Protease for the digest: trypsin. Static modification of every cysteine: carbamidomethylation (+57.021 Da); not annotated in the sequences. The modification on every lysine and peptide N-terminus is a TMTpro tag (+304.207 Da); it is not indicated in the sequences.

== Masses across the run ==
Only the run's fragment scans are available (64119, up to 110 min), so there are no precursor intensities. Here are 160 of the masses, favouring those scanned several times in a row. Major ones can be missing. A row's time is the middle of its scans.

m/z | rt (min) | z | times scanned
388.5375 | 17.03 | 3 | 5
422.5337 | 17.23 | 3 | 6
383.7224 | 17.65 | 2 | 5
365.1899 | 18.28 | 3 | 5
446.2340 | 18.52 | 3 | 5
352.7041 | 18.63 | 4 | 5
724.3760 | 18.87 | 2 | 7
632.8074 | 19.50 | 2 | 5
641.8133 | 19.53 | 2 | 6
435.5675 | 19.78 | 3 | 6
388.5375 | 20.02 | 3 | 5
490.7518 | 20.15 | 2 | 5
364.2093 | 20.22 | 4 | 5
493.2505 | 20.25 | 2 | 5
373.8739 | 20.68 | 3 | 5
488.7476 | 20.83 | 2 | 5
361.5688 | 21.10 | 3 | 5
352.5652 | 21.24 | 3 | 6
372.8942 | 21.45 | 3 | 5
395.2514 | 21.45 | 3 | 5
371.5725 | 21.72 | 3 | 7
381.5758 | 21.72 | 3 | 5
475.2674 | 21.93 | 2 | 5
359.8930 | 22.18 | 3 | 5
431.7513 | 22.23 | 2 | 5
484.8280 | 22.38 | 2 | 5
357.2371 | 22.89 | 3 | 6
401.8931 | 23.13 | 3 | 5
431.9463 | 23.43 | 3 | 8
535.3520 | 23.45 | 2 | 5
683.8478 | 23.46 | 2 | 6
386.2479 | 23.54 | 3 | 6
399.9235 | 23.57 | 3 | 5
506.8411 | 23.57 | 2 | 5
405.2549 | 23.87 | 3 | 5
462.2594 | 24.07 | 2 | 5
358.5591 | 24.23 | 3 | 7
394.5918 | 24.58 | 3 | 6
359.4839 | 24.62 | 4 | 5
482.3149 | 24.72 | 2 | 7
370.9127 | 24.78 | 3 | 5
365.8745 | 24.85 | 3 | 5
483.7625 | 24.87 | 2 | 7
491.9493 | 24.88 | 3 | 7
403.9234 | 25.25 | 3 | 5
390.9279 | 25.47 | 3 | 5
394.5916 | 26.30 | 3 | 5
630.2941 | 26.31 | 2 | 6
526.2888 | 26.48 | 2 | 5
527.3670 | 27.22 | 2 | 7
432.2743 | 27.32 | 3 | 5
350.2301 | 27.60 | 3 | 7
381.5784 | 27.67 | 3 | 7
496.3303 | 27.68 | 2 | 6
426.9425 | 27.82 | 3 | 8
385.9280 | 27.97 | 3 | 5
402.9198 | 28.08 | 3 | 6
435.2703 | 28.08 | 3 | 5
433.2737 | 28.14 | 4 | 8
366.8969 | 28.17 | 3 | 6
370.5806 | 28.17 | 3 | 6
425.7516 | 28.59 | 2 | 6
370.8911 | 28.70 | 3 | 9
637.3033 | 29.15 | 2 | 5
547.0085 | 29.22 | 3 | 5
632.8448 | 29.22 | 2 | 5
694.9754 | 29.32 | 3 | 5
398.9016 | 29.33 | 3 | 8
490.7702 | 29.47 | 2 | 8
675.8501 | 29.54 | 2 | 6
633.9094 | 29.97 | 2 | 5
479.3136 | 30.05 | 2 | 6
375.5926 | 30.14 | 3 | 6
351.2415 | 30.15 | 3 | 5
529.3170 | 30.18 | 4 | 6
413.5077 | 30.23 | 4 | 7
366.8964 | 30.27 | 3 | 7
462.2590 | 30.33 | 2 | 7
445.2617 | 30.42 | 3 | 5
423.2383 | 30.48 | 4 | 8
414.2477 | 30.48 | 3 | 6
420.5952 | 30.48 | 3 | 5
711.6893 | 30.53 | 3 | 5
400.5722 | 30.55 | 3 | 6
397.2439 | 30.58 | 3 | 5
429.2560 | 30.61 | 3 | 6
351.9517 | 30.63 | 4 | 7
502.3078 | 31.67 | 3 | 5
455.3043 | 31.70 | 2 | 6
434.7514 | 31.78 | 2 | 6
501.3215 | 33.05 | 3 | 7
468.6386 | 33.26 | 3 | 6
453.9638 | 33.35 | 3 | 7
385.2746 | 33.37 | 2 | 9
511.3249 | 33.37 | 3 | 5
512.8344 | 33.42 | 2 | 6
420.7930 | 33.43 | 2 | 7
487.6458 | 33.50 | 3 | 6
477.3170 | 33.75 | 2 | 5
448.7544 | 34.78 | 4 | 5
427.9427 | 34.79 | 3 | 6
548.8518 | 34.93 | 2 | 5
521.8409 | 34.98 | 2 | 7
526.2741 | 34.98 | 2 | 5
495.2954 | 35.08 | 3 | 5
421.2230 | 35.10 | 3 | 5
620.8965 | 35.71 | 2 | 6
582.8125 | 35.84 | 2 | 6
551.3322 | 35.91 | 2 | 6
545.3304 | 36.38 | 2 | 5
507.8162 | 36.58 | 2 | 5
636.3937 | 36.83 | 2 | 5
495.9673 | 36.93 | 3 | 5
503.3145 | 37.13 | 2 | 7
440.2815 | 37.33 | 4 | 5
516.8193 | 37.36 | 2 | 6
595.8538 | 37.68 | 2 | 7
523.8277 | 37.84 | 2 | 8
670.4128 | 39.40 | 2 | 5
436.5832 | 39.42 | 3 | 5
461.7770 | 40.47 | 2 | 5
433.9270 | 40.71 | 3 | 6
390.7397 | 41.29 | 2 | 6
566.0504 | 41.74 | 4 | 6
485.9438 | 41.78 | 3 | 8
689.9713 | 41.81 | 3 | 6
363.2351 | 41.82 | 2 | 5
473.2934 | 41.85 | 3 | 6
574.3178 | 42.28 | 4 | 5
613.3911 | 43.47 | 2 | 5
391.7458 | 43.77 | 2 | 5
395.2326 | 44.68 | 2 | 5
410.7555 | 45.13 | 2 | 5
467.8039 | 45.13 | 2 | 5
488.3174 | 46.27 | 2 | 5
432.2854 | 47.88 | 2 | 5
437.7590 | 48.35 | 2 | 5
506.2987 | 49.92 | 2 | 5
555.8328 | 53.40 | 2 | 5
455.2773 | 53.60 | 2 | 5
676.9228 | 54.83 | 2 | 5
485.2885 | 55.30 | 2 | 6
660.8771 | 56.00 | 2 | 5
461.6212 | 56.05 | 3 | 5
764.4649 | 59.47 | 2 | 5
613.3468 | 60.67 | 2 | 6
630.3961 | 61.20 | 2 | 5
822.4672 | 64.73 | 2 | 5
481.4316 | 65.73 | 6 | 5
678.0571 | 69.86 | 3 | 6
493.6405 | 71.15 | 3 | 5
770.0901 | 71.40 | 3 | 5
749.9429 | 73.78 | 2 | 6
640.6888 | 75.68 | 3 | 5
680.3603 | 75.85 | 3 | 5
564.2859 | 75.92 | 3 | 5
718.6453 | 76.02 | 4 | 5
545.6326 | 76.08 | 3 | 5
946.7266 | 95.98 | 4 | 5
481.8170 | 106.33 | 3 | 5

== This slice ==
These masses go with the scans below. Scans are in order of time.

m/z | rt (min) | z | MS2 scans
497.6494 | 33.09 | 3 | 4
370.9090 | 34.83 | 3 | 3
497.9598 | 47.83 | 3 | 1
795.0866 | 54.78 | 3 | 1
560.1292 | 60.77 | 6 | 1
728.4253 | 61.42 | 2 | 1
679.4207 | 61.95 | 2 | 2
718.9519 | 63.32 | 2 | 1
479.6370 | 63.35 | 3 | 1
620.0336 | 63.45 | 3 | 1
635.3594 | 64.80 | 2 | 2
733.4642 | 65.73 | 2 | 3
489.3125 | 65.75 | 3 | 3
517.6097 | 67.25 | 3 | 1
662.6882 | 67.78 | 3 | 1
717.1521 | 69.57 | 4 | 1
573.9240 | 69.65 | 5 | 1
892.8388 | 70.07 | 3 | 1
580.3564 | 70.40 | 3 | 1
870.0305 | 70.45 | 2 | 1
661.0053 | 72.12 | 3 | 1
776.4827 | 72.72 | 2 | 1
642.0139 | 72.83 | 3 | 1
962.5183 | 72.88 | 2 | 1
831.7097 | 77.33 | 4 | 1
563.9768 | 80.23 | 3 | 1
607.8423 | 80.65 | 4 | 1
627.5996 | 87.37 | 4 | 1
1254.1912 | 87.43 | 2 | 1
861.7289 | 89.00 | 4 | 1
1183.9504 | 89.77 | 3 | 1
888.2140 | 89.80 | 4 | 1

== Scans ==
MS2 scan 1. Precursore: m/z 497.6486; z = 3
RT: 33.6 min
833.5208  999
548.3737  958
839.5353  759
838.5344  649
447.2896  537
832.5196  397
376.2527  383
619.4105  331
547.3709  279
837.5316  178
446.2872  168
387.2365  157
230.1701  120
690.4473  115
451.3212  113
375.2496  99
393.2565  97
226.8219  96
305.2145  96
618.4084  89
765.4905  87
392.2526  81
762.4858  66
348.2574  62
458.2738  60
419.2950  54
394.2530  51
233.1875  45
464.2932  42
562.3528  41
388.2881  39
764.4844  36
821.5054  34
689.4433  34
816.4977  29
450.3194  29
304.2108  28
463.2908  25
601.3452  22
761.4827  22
Assigned peaks: no ion series assigned
Sequence: no confident match

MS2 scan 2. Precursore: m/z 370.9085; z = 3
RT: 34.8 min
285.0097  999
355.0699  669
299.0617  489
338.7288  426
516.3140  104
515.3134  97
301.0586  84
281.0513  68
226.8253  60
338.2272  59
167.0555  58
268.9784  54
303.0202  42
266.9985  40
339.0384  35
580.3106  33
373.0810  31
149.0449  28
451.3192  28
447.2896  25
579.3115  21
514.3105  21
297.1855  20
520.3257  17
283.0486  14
Assigned peaks: no ion series assigned
Sequence: unknown

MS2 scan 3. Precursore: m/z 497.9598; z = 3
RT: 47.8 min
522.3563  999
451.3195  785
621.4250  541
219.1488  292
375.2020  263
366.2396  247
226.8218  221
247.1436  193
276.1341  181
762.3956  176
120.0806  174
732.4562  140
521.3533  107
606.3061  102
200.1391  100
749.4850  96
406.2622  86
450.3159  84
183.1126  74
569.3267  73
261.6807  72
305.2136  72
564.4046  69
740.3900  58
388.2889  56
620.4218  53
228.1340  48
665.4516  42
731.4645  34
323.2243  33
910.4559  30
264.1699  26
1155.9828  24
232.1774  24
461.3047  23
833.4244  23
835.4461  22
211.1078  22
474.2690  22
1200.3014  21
Assigned peaks:
y1	451.3195
b1	406.2622
b2	569.3267
whole tag	305.2136
y2	564.4046
b4	740.3900
y3	665.4516
b6-H2O	910.4559
Sequence: TYNGSTLK - near certain, 99%

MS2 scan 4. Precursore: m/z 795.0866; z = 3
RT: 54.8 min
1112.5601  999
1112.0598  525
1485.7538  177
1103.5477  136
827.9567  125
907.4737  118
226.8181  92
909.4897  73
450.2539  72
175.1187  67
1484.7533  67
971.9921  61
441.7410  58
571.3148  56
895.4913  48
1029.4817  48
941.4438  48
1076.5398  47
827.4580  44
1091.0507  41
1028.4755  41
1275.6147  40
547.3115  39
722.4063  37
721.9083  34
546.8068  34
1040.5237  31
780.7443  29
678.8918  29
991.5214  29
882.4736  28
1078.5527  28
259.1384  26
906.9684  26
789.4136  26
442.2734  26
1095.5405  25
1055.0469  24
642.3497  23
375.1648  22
Assigned peaks:
b5^2	450.2539
y1	175.1187
y12	1484.7533
b5-NH3^2	441.7410
b2	571.3148
y8 13C	1029.4817
y7	941.4438
b12^2	827.4580
y8	1028.4755
b7-NH3^2 13C	547.3115
b10^2 13C	722.4063
b10^2	721.9083
b7-NH3^2	546.8068
b5-NH3	882.4736
y2-NH3	259.1384
y15^2	906.9684
prec-NH3^3	789.4136
b1	442.2734
b3	642.3497
Sequence: HEATRPLVFSPNYYQTR - near certain, 99%

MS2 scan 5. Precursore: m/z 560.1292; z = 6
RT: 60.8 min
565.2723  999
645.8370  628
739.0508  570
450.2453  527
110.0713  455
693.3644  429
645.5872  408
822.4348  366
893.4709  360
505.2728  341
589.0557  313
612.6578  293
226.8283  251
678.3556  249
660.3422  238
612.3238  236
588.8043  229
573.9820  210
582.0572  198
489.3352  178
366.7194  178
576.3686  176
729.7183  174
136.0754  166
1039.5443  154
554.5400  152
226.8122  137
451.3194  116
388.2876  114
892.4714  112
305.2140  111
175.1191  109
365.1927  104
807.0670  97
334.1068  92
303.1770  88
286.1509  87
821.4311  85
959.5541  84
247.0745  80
Assigned peaks:
y4	565.2723
b15^3	739.0508
y3	450.2453
immonium H	110.0713
b14^3	693.3644
b17^3	822.4348
b19^3	893.4709
b7^2	505.2728
b11^3 13C	612.6578
y5	678.3556
b13^3	660.3422
b11^3	612.3238
b10^3	573.9820
b4^2	366.7194
immonium Y	136.0754
b14^2	1039.5443
whole tag	305.2140
y1	175.1191
int. HLN	365.1927
y2	303.1770
y2-NH3	286.1509
Sequence: VRGDYGGYKDDSGVHHLNVLDFQR - near certain, 99%

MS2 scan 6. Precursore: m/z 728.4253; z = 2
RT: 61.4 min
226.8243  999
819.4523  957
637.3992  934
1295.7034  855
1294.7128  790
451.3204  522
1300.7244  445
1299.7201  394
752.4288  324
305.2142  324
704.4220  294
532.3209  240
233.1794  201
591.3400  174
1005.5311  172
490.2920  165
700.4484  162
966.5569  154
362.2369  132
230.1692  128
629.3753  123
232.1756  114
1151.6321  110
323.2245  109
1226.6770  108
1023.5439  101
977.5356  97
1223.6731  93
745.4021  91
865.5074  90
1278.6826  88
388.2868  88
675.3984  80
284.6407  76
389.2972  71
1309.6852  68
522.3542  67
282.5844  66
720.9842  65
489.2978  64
Assigned peaks:
b5	819.4523
y2	637.3992
y1	451.3204
y3	752.4288
whole tag	305.2142
b4	704.4220
b3	591.3400
b6	1005.5311
b2	490.2920
y5	966.5569
b1	362.2369
a6	977.5356
y4	865.5074
Sequence: GQTLDWK - near certain, 99%

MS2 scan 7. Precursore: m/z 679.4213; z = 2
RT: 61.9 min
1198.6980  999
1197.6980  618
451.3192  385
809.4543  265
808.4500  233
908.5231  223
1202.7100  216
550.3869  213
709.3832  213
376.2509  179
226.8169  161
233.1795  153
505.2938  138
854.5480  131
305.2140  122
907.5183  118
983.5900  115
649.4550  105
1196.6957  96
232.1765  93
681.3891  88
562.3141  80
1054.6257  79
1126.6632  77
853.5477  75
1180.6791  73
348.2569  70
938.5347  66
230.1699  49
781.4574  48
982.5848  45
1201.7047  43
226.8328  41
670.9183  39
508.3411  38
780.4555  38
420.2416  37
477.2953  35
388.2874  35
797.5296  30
Assigned peaks:
y1	451.3192
b5	808.4500
y2	550.3869
b4	709.3832
b1	376.2509
b2	505.2938
whole tag	305.2140
b6	907.5183
y3	649.4550
a4	681.3891
b3	562.3141
y5	853.5477
a1	348.2569
y6	982.5848
a5	780.4555
a2	477.2953
Sequence: AEGFVVK - near certain, 99%

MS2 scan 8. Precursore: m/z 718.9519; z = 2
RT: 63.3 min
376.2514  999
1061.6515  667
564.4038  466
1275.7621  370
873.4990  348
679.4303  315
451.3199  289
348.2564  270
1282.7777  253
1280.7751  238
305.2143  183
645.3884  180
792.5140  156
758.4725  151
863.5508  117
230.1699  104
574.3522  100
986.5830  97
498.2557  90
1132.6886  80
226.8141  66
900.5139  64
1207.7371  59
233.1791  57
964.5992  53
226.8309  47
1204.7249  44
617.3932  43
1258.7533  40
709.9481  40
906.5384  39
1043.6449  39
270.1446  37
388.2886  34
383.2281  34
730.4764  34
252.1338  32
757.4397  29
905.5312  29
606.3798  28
Assigned peaks:
b1	376.2514
y7	1061.6515
y2	564.4038
b6	873.4990
y3	679.4303
y1	451.3199
a1	348.2564
whole tag	305.2143
b4	645.3884
y4	792.5140
b5	758.4725
y5	863.5508
b3	574.3522
b7	986.5830
int. PTAID	498.2557
y6	964.5992
a4	617.3932
prec-H2O^2	709.9481
y7-H2O	1043.6449
int. PTA	270.1446
int. PTAI	383.2281
a5	730.4764
int. PTA-H2O	252.1338
Sequence: APTAIDLK - near certain, 99%

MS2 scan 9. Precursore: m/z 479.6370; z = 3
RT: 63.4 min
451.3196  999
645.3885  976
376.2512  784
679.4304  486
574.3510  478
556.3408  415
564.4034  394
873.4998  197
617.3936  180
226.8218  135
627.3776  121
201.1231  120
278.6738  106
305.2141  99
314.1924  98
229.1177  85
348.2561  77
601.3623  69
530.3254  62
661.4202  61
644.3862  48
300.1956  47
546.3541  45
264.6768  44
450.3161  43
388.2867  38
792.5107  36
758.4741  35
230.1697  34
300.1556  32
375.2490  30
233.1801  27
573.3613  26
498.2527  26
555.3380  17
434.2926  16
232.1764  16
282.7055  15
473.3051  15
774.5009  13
The same neutral mass as scan 8, in a different charge state and at about the same time. Recurring here: scan 8's b3, b4, b5, b6, y1, y2, y3 and y4.
Assigned peaks:
y1	451.3196
b4	645.3885
b1	376.2512
y3	679.4304
b3	574.3510
b3-H2O	556.3408
y2	564.4034
b6	873.4998
a4	617.3936
b4-H2O	627.3776
int. ID-CO	201.1231
whole tag	305.2141
int. ID	229.1177
a1	348.2561
y3-H2O	661.4202
a3	546.3541
y4	792.5107
b5	758.4741
int. AID	300.1556
int. PTAID	498.2527
y1-NH3	434.2926
y2^2	282.7055
b2	473.3051
y4-H2O	774.5009
Sequence: APTAIDLK - near certain, 99%

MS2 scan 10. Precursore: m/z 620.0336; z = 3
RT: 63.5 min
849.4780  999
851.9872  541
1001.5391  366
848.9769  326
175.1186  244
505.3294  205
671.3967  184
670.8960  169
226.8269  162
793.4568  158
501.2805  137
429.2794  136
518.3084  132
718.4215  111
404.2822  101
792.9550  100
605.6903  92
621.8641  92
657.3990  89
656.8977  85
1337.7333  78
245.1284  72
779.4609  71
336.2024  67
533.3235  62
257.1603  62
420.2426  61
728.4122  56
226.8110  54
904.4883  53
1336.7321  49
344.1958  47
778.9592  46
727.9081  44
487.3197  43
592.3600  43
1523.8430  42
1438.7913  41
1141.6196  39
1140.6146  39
Assigned peaks:
y9	1001.5391
y1	175.1186
b2	505.3294
b10^2 13C	671.3967
b10^2	670.8960
b12^2 13C	793.4568
b5^2	429.2794
y4	518.3084
y6	718.4215
b1	404.2822
b12^2	792.9550
y12-NH3 13C	1337.7333
y2-NH3	257.1603
y13^2 13C	728.4122
y8	904.4883
y12-NH3	1336.7321
int. VPF	344.1958
y13^2	727.9081
b2-H2O	487.3197
y10-NH3 13C	1141.6196
y10-NH3	1140.6146
Sequence: VTPVRPGETVPFVR - near certain, 99%

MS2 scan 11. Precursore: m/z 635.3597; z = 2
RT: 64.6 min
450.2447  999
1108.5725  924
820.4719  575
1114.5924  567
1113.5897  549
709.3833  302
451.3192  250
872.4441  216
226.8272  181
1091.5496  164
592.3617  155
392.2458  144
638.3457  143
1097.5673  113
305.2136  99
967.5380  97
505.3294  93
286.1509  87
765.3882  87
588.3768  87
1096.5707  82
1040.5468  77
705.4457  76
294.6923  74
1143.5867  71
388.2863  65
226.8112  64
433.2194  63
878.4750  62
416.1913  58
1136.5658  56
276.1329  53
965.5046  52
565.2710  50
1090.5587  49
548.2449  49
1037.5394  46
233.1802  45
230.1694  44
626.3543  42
Assigned peaks:
y3	450.2447
b5	820.4719
b3	592.3617
b1	392.2458
whole tag	305.2136
b6	967.5380
b2	505.3294
y2-NH3	286.1509
y6	765.3882
b4	705.4457
y3-NH3	433.2194
y7	878.4750
y4	565.2710
y4-NH3	548.2449
prec-H2O^2	626.3543
Sequence: SISLDFQR - near certain, 99%

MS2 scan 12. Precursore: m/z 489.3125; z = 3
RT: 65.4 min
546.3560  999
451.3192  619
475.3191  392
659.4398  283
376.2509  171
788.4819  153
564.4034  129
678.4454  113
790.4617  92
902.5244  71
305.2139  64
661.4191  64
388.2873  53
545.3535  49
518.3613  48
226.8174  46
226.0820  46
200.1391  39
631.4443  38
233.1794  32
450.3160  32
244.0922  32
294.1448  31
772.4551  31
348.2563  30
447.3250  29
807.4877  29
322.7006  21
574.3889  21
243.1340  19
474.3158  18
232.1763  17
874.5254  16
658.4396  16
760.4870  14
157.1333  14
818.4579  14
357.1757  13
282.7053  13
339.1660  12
Assigned peaks:
b3	546.3560
y1	451.3192
b2	475.3191
b4	659.4398
b1	376.2509
b5	788.4819
y2	564.4034
y3	678.4454
y4-NH3	790.4617
b6	902.5244
whole tag	305.2139
y3-NH3	661.4191
a3	518.3613
int. EN-H2O	226.0820
a4	631.4443
int. EN	244.0922
a1	348.2563
a2	447.3250
y4	807.4877
int. IE	243.1340
a6	874.5254
a5	760.4870
int. IEN	357.1757
y2^2	282.7053
int. IEN-H2O	339.1660
Sequence: AVAIENLK - near certain, 99%

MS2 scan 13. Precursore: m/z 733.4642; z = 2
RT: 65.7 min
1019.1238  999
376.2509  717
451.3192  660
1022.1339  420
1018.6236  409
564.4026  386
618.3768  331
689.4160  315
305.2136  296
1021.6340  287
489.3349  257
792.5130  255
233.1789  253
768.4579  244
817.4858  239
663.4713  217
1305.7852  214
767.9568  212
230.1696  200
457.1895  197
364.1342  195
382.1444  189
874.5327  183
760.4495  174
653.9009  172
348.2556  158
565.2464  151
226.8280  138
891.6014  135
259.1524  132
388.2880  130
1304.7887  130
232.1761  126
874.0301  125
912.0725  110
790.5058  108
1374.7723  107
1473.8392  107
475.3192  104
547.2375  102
Same neutral mass as scan 12, in a different charge state and at about the same time. The peaks in common include scan 12's b1, b2, y1 and y2.
Assigned peaks:
b1	376.2509
y1	451.3192
y2	564.4026
whole tag	305.2136
a1	348.2556
b2	475.3192
Sequence: AVAIENLK - very likely, 95%
Looks chimeric with: AIEAAGGKVEVIK (3+), giving b2 489.3349, b3 618.3768, y3 663.4713, b4 689.4160, b5 760.4495, y4 792.5130

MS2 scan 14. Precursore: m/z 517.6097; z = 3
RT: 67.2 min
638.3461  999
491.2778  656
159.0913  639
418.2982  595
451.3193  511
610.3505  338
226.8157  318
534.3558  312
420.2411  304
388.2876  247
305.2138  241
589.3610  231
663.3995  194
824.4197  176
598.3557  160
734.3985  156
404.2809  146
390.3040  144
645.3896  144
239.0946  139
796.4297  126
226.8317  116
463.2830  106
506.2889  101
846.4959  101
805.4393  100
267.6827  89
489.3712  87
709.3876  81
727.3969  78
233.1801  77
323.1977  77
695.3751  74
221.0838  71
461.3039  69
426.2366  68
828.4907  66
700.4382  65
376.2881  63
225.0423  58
Assigned peaks:
b3	638.3461
b2	491.2778
immonium W	159.0913
y1	451.3193
a3	610.3505
y2-CH4SO	534.3558
b1	420.2411
whole tag	305.2138
y3-CH4SO	663.3995
b4	824.4197
y2	598.3557
a4	796.4297
a2	463.2830
y3-H2O	709.3876
y3	727.3969
Sequence: DAFWEM(+15.99)K - near certain, 99%

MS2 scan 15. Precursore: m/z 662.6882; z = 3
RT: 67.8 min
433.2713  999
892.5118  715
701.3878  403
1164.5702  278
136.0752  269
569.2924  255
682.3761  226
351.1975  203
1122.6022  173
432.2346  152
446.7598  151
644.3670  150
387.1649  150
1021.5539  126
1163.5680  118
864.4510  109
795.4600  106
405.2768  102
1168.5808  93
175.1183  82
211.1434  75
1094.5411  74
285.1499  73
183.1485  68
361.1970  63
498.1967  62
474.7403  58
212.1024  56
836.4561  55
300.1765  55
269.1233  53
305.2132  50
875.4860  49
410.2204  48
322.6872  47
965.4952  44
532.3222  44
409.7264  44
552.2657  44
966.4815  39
Assigned peaks:
b1	433.2713
y7	892.5118
b4	701.3878
immonium Y	136.0752
y4	569.2924
y5	682.3761
y9	1122.6022
y3	432.2346
y7^2	446.7598
b3	644.3670
y8	1021.5539
b5	864.4510
y6	795.4600
a1	405.2768
y1	175.1183
int. PL	211.1434
b7	1094.5411
y4^2	285.1499
int. PL-CO	183.1485
y2	361.1970
int. PN	212.1024
a5	836.4561
int. PNG	269.1233
whole tag	305.2132
y7-NH3	875.4860
b6	965.4952
int. PLLHA	532.3222
y4-NH3	552.2657
Sequence: QPNGYTEPLLHAWR - near certain, 99%

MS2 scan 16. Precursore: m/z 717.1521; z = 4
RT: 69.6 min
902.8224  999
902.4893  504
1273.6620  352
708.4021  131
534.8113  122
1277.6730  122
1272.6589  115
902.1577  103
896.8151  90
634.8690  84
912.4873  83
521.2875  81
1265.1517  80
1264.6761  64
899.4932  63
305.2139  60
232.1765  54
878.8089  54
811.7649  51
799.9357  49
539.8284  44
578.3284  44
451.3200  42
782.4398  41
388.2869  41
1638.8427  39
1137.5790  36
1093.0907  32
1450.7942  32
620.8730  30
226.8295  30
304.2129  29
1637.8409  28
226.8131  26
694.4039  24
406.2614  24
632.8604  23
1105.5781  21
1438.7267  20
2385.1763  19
Assigned peaks:
b7^2	708.4021
b4^2	534.8113
b6^2	634.8690
b2	521.2875
y12^2	899.4932
whole tag	305.2139
y6^2	539.8284
b5^2	578.3284
y1	451.3200
y14^3	782.4398
y9	1450.7942
y2^2	304.2129
b1	406.2614
y8^2	632.8604
Sequence: TDKDSLFWGEQTIERK - near certain, 99%

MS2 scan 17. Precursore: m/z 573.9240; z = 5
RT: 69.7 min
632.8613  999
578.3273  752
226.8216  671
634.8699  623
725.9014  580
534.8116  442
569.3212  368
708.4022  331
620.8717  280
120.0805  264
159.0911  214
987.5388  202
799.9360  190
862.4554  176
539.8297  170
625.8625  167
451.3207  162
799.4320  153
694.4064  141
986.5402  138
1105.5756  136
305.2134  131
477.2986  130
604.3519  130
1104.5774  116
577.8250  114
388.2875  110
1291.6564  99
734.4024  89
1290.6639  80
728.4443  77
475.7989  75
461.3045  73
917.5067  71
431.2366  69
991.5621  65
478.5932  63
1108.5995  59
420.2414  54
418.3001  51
Same neutral mass as scan 16, at another charge and at about the same time. Recurring here: scan 16's b4^2, b5^2, b6^2, b7^2, y1, y6^2 and y8^2.
Assigned peaks:
y8^2	632.8613
b5^2	578.3273
b6^2	634.8699
y9^2	725.9014
b4^2	534.8116
b5-H2O^2	569.3212
b7^2	708.4022
immonium F	120.0805
immonium W	159.0911
y10^2 13C	799.9360
y6^2	539.8297
b6-H2O^2	625.8625
y1	451.3207
y10^2	799.4320
whole tag	305.2134
b3^2	477.2986
y7^2	604.3519
y5^2	475.7989
Sequence: TDKDSLFWGEQTIERK - near certain, 98%

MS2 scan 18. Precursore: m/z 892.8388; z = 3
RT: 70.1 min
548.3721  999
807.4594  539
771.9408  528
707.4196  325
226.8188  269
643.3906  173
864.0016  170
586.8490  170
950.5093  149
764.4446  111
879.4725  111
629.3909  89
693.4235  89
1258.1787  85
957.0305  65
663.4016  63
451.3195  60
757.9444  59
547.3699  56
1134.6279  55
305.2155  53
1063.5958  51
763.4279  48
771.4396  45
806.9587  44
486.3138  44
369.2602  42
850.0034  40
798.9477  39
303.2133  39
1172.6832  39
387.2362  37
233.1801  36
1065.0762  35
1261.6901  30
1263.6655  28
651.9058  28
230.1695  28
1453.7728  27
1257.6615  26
Assigned peaks:
y2	548.3721
b9^2	807.4594
b8^2	771.9408
b7^2	707.4196
b6^2	643.3906
b10^2	864.0016
b5^2	586.8490
y6	950.5093
y4	764.4446
y5	879.4725
b12^2	957.0305
y3	663.4016
y1	451.3195
y8	1134.6279
whole tag	305.2155
y7	1063.5958
b8-NH3^2	763.4279
b3^2	486.3138
b1^2	369.2602
b9-NH3^2	798.9477
b5	1172.6832
b14^2	1065.0762
y9	1263.6655
Sequence: KAYSNLQEALADTDPK - near certain, 99%

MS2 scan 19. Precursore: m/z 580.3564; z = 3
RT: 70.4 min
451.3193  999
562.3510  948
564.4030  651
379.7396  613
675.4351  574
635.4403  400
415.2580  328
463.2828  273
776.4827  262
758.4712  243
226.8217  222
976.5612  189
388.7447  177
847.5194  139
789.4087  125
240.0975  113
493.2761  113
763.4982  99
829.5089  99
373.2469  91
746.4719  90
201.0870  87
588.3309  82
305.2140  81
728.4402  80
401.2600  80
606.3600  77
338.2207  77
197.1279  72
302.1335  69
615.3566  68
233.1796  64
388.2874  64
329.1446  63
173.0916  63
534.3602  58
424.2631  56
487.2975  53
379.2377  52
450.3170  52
Assigned peaks:
y1	451.3193
b3	562.3510
y2	564.4030
b4	675.4351
y3	635.4403
b2	463.2828
b5	776.4827
b5-H2O	758.4712
b7	976.5612
b6	847.5194
y4	763.4982
b6-H2O	829.5089
y4-NH3	746.4719
int. AE	201.0870
whole tag	305.2140
int. TAE	302.1335
int. AEQ	329.1446
int. TA	173.0916
a3	534.3602
Sequence: SAVLTAEQALK - near certain, 99%

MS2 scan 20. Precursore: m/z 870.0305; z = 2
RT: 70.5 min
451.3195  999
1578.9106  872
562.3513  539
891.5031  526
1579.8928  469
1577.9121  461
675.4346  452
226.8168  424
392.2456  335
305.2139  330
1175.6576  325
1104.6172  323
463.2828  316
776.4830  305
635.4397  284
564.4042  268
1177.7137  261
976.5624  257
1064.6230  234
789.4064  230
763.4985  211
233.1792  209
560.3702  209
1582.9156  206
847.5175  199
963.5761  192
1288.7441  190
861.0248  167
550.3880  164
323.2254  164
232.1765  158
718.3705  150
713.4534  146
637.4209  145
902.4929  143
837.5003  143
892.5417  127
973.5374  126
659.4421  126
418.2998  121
Same neutral mass as scan 19, at another charge and at about the same time. Recurring here: scan 19's b4, b5, b6, b7, y1, y2, y3 and y4.
Assigned peaks:
y1	451.3195
b3	562.3513
b4	675.4346
b1	392.2456
whole tag	305.2139
b9	1175.6576
b8	1104.6172
b2	463.2828
b5	776.4830
y3	635.4397
y2	564.4042
y8	1177.7137
b7	976.5624
y7	1064.6230
y4	763.4985
b6	847.5175
y6	963.5761
b10	1288.7441
prec-H2O^2	861.0248
y5	892.5417
Sequence: SAVLTAEQALK - near certain, 99%
Looks chimeric with: SYYALAESVK (2+), giving y2 550.3880, y3 637.4209, b3 718.3705, b4 789.4064, y5 837.5003, b5 902.4929

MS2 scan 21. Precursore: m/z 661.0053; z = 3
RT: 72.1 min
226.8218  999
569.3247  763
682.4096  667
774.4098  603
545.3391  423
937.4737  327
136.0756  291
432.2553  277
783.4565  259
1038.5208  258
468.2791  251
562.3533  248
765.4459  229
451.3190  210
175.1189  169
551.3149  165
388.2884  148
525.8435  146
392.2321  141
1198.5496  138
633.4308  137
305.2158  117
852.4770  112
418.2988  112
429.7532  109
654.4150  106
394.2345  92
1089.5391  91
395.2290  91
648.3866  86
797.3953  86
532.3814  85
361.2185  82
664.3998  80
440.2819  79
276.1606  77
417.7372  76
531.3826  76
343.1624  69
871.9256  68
Assigned peaks:
b2	569.3247
b3	682.4096
y7	774.4098
y5	545.3391
y8	937.4737
immonium Y	136.0756
y4	432.2553
b4	783.4565
y9	1038.5208
b1	468.2791
b4-H2O	765.4459
y1	175.1189
b2-H2O	551.3149
y10	1198.5496
whole tag	305.2158
a3	654.4150
y3	361.2185
b3-H2O	664.3998
a1	440.2819
int. NDL	343.1624
Sequence: YTLTCTYNDLASVR - near certain, 99%

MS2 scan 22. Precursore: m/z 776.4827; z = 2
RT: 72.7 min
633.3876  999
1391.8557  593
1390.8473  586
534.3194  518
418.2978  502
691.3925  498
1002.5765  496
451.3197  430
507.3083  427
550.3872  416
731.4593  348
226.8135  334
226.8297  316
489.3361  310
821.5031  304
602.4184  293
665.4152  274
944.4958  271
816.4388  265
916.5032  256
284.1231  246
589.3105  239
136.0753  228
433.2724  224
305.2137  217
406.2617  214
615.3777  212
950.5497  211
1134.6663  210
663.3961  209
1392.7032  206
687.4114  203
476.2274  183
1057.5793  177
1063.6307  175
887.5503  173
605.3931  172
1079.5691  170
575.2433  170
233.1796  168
Assigned peaks:
b1	418.2978
b7	1002.5765
y1	451.3197
y2	550.3872
b4	731.4593
b2	489.3361
y5	821.5031
b3	602.4184
y3	665.4152
whole tag	305.2137
y6	950.5497
y8	1134.6663
y7	1063.6307
b6	887.5503
Sequence: LALEGVDVK - near certain, 99%

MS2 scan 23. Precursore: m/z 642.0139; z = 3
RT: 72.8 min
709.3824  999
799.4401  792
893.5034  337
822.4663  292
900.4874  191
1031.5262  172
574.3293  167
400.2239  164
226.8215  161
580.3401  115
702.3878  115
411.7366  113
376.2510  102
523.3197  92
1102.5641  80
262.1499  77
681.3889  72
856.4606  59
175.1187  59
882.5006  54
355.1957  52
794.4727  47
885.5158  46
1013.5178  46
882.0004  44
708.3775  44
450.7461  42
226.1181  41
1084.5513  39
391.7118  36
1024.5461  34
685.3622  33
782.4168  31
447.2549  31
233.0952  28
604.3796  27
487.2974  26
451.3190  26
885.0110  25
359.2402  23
Assigned peaks:
b4	709.3824
y7	799.4401
b6	893.5034
b5	822.4663
y8	900.4874
y9	1031.5262
y5	574.3293
y7^2	400.2239
b3	580.3401
y6	702.3878
b1	376.2510
b2	523.3197
y10	1102.5641
a4	681.3889
y1	175.1187
a5	794.4727
y9-H2O	1013.5178
y8^2	450.7461
int. PQ	226.1181
y10-H2O	1084.5513
y7-NH3^2	391.7118
b7	1024.5461
y6-NH3	685.3622
y7-NH3	782.4168
int. MT	233.0952
y4	487.2974
y3	359.2402
Sequence: AFGELAMTPQSQALR - near certain, 99%

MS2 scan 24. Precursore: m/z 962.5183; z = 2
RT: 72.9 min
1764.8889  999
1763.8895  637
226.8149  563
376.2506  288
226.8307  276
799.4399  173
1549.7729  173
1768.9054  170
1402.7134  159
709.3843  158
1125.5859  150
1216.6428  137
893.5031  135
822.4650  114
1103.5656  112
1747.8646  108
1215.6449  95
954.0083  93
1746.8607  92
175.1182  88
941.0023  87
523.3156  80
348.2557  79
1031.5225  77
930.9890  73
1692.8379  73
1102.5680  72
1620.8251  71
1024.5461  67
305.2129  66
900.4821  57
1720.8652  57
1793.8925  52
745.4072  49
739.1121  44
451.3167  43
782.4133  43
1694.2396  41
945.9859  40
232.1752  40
The same neutral mass as scan 23, at another charge and at about the same time. Recurring here: that scan's b5, b6, b7, y1, y7, y8, y9 and y10.
Assigned peaks:
b1	376.2506
y7	799.4399
b4	709.3843
b8	1125.5859
y11 13C	1216.6428
b6	893.5031
b5	822.4650
y11	1215.6449
prec-NH3^2	954.0083
y1	175.1182
b2	523.3156
a1	348.2557
y9	1031.5225
y10	1102.5680
b7	1024.5461
whole tag	305.2129
y8	900.4821
y7-NH3	782.4133
Sequence: AFGELAMTPQSQALR - near certain, 99%

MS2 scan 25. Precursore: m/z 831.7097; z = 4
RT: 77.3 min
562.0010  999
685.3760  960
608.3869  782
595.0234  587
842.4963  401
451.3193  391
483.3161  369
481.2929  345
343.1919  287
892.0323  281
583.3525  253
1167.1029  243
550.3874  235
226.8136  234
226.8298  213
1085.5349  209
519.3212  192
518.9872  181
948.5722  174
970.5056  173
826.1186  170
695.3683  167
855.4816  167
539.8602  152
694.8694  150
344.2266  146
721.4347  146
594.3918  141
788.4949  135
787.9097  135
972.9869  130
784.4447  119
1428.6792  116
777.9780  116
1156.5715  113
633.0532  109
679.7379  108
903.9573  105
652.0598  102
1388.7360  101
Assigned peaks:
b9^3	562.0010
y5	685.3760
b5^2	608.3869
b10^3	595.0234
b9^2	842.4963
b3^2	483.3161
b7^3	481.2929
y5^2	343.1919
b10^2	892.0323
y9	1085.5349
b8^3 13C	519.3212
b8^3	518.9872
b11^2	948.5722
y8	970.5056
y7	855.4816
b4^2	539.8602
b7^2	721.4347
y6	784.4447
y13	1428.6792
b8^2	777.9780
y10	1156.5715
Sequence: LKDLHPELEVIGTNADDAVPHYLR - near certain, 99%

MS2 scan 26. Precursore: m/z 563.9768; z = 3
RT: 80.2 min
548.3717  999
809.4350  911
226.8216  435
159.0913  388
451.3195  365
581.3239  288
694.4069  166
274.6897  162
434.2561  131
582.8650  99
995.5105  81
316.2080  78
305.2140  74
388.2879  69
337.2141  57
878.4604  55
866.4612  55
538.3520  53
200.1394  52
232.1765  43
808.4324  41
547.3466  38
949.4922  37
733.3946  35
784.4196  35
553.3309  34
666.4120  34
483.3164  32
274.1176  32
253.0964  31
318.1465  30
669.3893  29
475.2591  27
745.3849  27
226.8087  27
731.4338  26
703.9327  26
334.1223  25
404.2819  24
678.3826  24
Assigned peaks:
y2	548.3717
b4	809.4350
immonium W	159.0913
y1	451.3195
b2	581.3239
b3	694.4069
y2^2	274.6897
b1	434.2561
b5	995.5105
whole tag	305.2140
a2	553.3309
a3	666.4120
int. WM(+15.99)	334.1223
y3-NH3	678.3826
Sequence: EFLDWM(+15.99)PK - near certain, 99%

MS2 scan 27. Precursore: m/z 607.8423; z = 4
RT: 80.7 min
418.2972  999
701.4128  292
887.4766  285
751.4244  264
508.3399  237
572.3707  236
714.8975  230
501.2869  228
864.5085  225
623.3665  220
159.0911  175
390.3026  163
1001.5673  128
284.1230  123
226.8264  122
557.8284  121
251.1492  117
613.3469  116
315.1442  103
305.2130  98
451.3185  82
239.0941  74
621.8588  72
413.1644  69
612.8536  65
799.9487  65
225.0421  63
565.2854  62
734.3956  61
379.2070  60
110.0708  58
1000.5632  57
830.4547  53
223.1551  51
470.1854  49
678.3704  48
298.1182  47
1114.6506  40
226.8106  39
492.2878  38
Assigned peaks:
b1	418.2972
b4	701.4128
b6	887.4766
y4	751.4244
y2	508.3399
b3	572.3707
y9^2	714.8975
y6^2	501.2869
y5	864.5085
y3	623.3665
immonium W	159.0911
a1	390.3026
y6	1001.5673
int. PGE	284.1230
y7^2	557.8284
int. IH	251.1492
y8-NH3^2	613.3469
int. WQ	315.1442
whole tag	305.2130
y1	451.3185
y8^2	621.8588
int. PGEE	413.1644
y8-H2O^2	612.8536
y11^2	799.9487
int. WQIH	565.2854
y4-NH3	734.3956
int. QIH	379.2070
immonium H	110.0708
b7	1000.5632
b5	830.4547
int. IH-CO	223.1551
int. PGEEG	470.1854
y7	1114.6506
int. QIHL	492.2878
Sequence: LPGEEGLWQIHLQDGK - near certain, 99%

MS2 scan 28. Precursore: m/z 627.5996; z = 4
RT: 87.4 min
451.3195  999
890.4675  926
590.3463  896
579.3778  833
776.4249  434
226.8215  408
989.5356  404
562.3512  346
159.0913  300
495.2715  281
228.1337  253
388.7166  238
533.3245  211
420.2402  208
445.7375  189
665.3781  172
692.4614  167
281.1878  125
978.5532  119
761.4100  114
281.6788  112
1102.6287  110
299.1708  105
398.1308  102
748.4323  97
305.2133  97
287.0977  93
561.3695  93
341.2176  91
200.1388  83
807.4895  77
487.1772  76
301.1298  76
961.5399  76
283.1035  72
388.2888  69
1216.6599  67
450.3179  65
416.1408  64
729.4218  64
Assigned peaks:
y1	451.3195
b5	890.4675
b3	590.3463
y2	579.3778
b4	776.4249
b6	989.5356
a3	562.3512
immonium W	159.0913
int. IN	228.1337
b2	533.3245
b1	420.2402
y3	692.4614
y6	978.5532
y2-NH3^2	281.6788
b7	1102.6287
int. NLA	299.1708
a4	748.4323
whole tag	305.2133
int. GND	287.0977
y2-H2O	561.3695
int. INL	341.2176
int. IN-CO	200.1388
y4	807.4895
int. WN	301.1298
a6	961.5399
b8	1216.6599
int. EGND	416.1408
Sequence: DLGWNVINLAEGNDLQK - near certain, 99%

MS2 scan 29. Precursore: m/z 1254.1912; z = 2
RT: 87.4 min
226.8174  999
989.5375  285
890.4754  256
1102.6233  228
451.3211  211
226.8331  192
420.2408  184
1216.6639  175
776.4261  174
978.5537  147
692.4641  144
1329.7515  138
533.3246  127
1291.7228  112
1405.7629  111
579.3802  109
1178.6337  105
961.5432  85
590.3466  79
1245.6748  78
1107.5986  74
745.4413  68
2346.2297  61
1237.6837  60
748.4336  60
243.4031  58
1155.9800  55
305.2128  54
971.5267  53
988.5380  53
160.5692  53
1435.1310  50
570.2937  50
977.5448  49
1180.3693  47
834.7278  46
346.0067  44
Same neutral mass as scan 28, in a different charge state and at about the same time. Shared peaks include that scan's b5, b6, b7, b8, y1, y2, y3 and y6.
Assigned peaks:
b6	989.5375
b5	890.4754
b7	1102.6233
y1	451.3211
b1	420.2408
b8	1216.6639
b4	776.4261
y6	978.5537
y3	692.4641
b9	1329.7515
b2	533.3246
y9	1291.7228
y10	1405.7629
y2	579.3802
y8	1178.6337
a6	961.5432
b3	590.3466
prec-NH3^2	1245.6748
y7	1107.5986
a4	748.4336
whole tag	305.2128
b6-H2O	971.5267
Sequence: DLGWNVINLAEGNDLQK - near certain, 99%

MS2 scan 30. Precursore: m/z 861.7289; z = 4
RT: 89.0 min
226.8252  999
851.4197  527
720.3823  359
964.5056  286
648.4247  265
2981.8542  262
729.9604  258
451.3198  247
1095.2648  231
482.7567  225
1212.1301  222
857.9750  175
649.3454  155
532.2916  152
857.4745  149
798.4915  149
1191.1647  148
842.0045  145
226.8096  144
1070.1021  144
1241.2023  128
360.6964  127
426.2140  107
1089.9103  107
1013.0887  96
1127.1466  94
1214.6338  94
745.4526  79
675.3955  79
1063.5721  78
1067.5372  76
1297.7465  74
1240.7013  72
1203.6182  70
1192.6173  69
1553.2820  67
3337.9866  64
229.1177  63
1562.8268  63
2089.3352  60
Assigned peaks:
b6	851.4197
b5	720.3823
b7	964.5056
y6^2	648.4247
y7^2	729.9604
y1	451.3198
b4	649.3454
prec-NH3^4	857.4745
y8^2	798.4915
y15^2	1191.1647
y9^2	842.0045
y13^2	1070.1021
y16^2 13C	1241.2023
y12^3	675.3955
b8	1063.5721
y16^2	1240.7013
b9	1192.6173
int. VE	229.1177
Sequence: GASEAMIVELDNNLSHYAEVIKK - near certain, 99%

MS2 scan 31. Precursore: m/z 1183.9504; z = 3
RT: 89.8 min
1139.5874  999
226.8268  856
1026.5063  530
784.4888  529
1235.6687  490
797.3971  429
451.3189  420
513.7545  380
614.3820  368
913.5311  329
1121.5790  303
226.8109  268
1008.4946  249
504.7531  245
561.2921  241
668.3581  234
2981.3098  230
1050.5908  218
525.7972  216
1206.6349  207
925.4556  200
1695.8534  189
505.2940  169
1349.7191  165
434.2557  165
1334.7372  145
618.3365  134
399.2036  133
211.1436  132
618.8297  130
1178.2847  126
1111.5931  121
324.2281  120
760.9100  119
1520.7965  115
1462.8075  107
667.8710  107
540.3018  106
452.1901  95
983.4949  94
Assigned peaks:
b7	1139.5874
b6	1026.5063
y4	784.4888
y8	1235.6687
b4	797.3971
y1	451.3189
y2	614.3820
y5	913.5311
b7-H2O	1121.5790
b6-H2O	1008.4946
b3	668.3581
y6	1050.5908
y6^2	525.7972
b5	925.4556
b2	505.2940
b9	1349.7191
b1	434.2557
y9	1334.7372
y8^2	618.3365
int. LP	211.1436
a7	1111.5931
int. LPL	324.2281
y10^2	760.9100
b10	1462.8075
y9^2	667.8710
int. PLLSE	540.3018
int. GQHE	452.1901
Sequence: EAYEQTLPLLSEYSTWVGQHEGLYK - near certain, 99%

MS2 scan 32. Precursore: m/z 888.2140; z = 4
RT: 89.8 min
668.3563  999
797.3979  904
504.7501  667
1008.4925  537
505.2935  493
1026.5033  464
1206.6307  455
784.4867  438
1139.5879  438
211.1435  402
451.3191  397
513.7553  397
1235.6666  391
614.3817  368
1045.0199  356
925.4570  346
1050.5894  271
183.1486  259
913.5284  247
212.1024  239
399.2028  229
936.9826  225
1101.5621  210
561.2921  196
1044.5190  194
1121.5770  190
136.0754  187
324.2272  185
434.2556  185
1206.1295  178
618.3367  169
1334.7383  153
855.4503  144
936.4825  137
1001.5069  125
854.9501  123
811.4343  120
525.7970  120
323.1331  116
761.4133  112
Same neutral mass as scan 31, at another charge and at about the same time. Shared peaks include that scan's y2, y4, y5, y6, y6^2, y8, y8^2 and y9.
Assigned peaks:
b3	668.3563
b4	797.3979
b6-H2O	1008.4925
b2	505.2935
b6	1026.5033
y18^2 13C	1206.6307
y4	784.4867
b7	1139.5879
int. LP	211.1435
y1	451.3191
y8	1235.6666
y2	614.3817
y15^2 13C	1045.0199
b5	925.4570
y6	1050.5894
int. LP-CO	183.1486
y5	913.5284
y13^2 13C	936.9826
y15^2	1044.5190
b7-H2O	1121.5770
immonium Y	136.0754
int. LPL	324.2272
b1	434.2556
y18^2	1206.1295
y8^2	618.3367
y9	1334.7383
y12^2 13C	855.4503
y13^2	936.4825
y12^2	854.9501
y11^2	811.4343
y6^2	525.7970
Sequence: EAYEQTLPLLSEYSTWVGQHEGLYK - near certain, 99%

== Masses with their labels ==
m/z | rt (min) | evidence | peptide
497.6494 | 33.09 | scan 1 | not assigned
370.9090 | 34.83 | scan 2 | not assigned
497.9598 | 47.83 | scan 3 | TYNGSTLK
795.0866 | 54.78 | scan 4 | HEATRPLVFSPNYYQTR
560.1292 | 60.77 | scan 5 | VRGDYGGYKDDSGVHHLNVLDFQR
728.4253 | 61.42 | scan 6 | GQTLDWK
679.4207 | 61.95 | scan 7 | AEGFVVK
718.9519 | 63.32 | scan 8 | APTAIDLK
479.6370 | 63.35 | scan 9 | APTAIDLK
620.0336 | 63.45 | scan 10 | VTPVRPGETVPFVR
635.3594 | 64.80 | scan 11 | SISLDFQR
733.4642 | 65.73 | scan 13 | AVAIENLK
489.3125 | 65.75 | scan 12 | AVAIENLK
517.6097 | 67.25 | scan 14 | DAFWEM(+15.99)K
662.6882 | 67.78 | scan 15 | QPNGYTEPLLHAWR
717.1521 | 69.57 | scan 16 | TDKDSLFWGEQTIERK
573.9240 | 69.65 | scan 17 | TDKDSLFWGEQTIERK
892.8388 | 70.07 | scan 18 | KAYSNLQEALADTDPK
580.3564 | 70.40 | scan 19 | SAVLTAEQALK
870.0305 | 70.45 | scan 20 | SAVLTAEQALK
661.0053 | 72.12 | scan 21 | YTLTCTYNDLASVR
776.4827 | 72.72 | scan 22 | LALEGVDVK
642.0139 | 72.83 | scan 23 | AFGELAMTPQSQALR
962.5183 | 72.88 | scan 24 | AFGELAMTPQSQALR
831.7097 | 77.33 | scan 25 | LKDLHPELEVIGTNADDAVPHYLR
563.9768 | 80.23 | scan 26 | EFLDWM(+15.99)PK
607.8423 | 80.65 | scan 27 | LPGEEGLWQIHLQDGK
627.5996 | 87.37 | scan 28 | DLGWNVINLAEGNDLQK
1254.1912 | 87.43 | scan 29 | DLGWNVINLAEGNDLQK
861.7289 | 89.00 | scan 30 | GASEAMIVELDNNLSHYAEVIKK
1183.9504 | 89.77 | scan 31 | EAYEQTLPLLSEYSTWVGQHEGLYK
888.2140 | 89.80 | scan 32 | EAYEQTLPLLSEYSTWVGQHEGLYK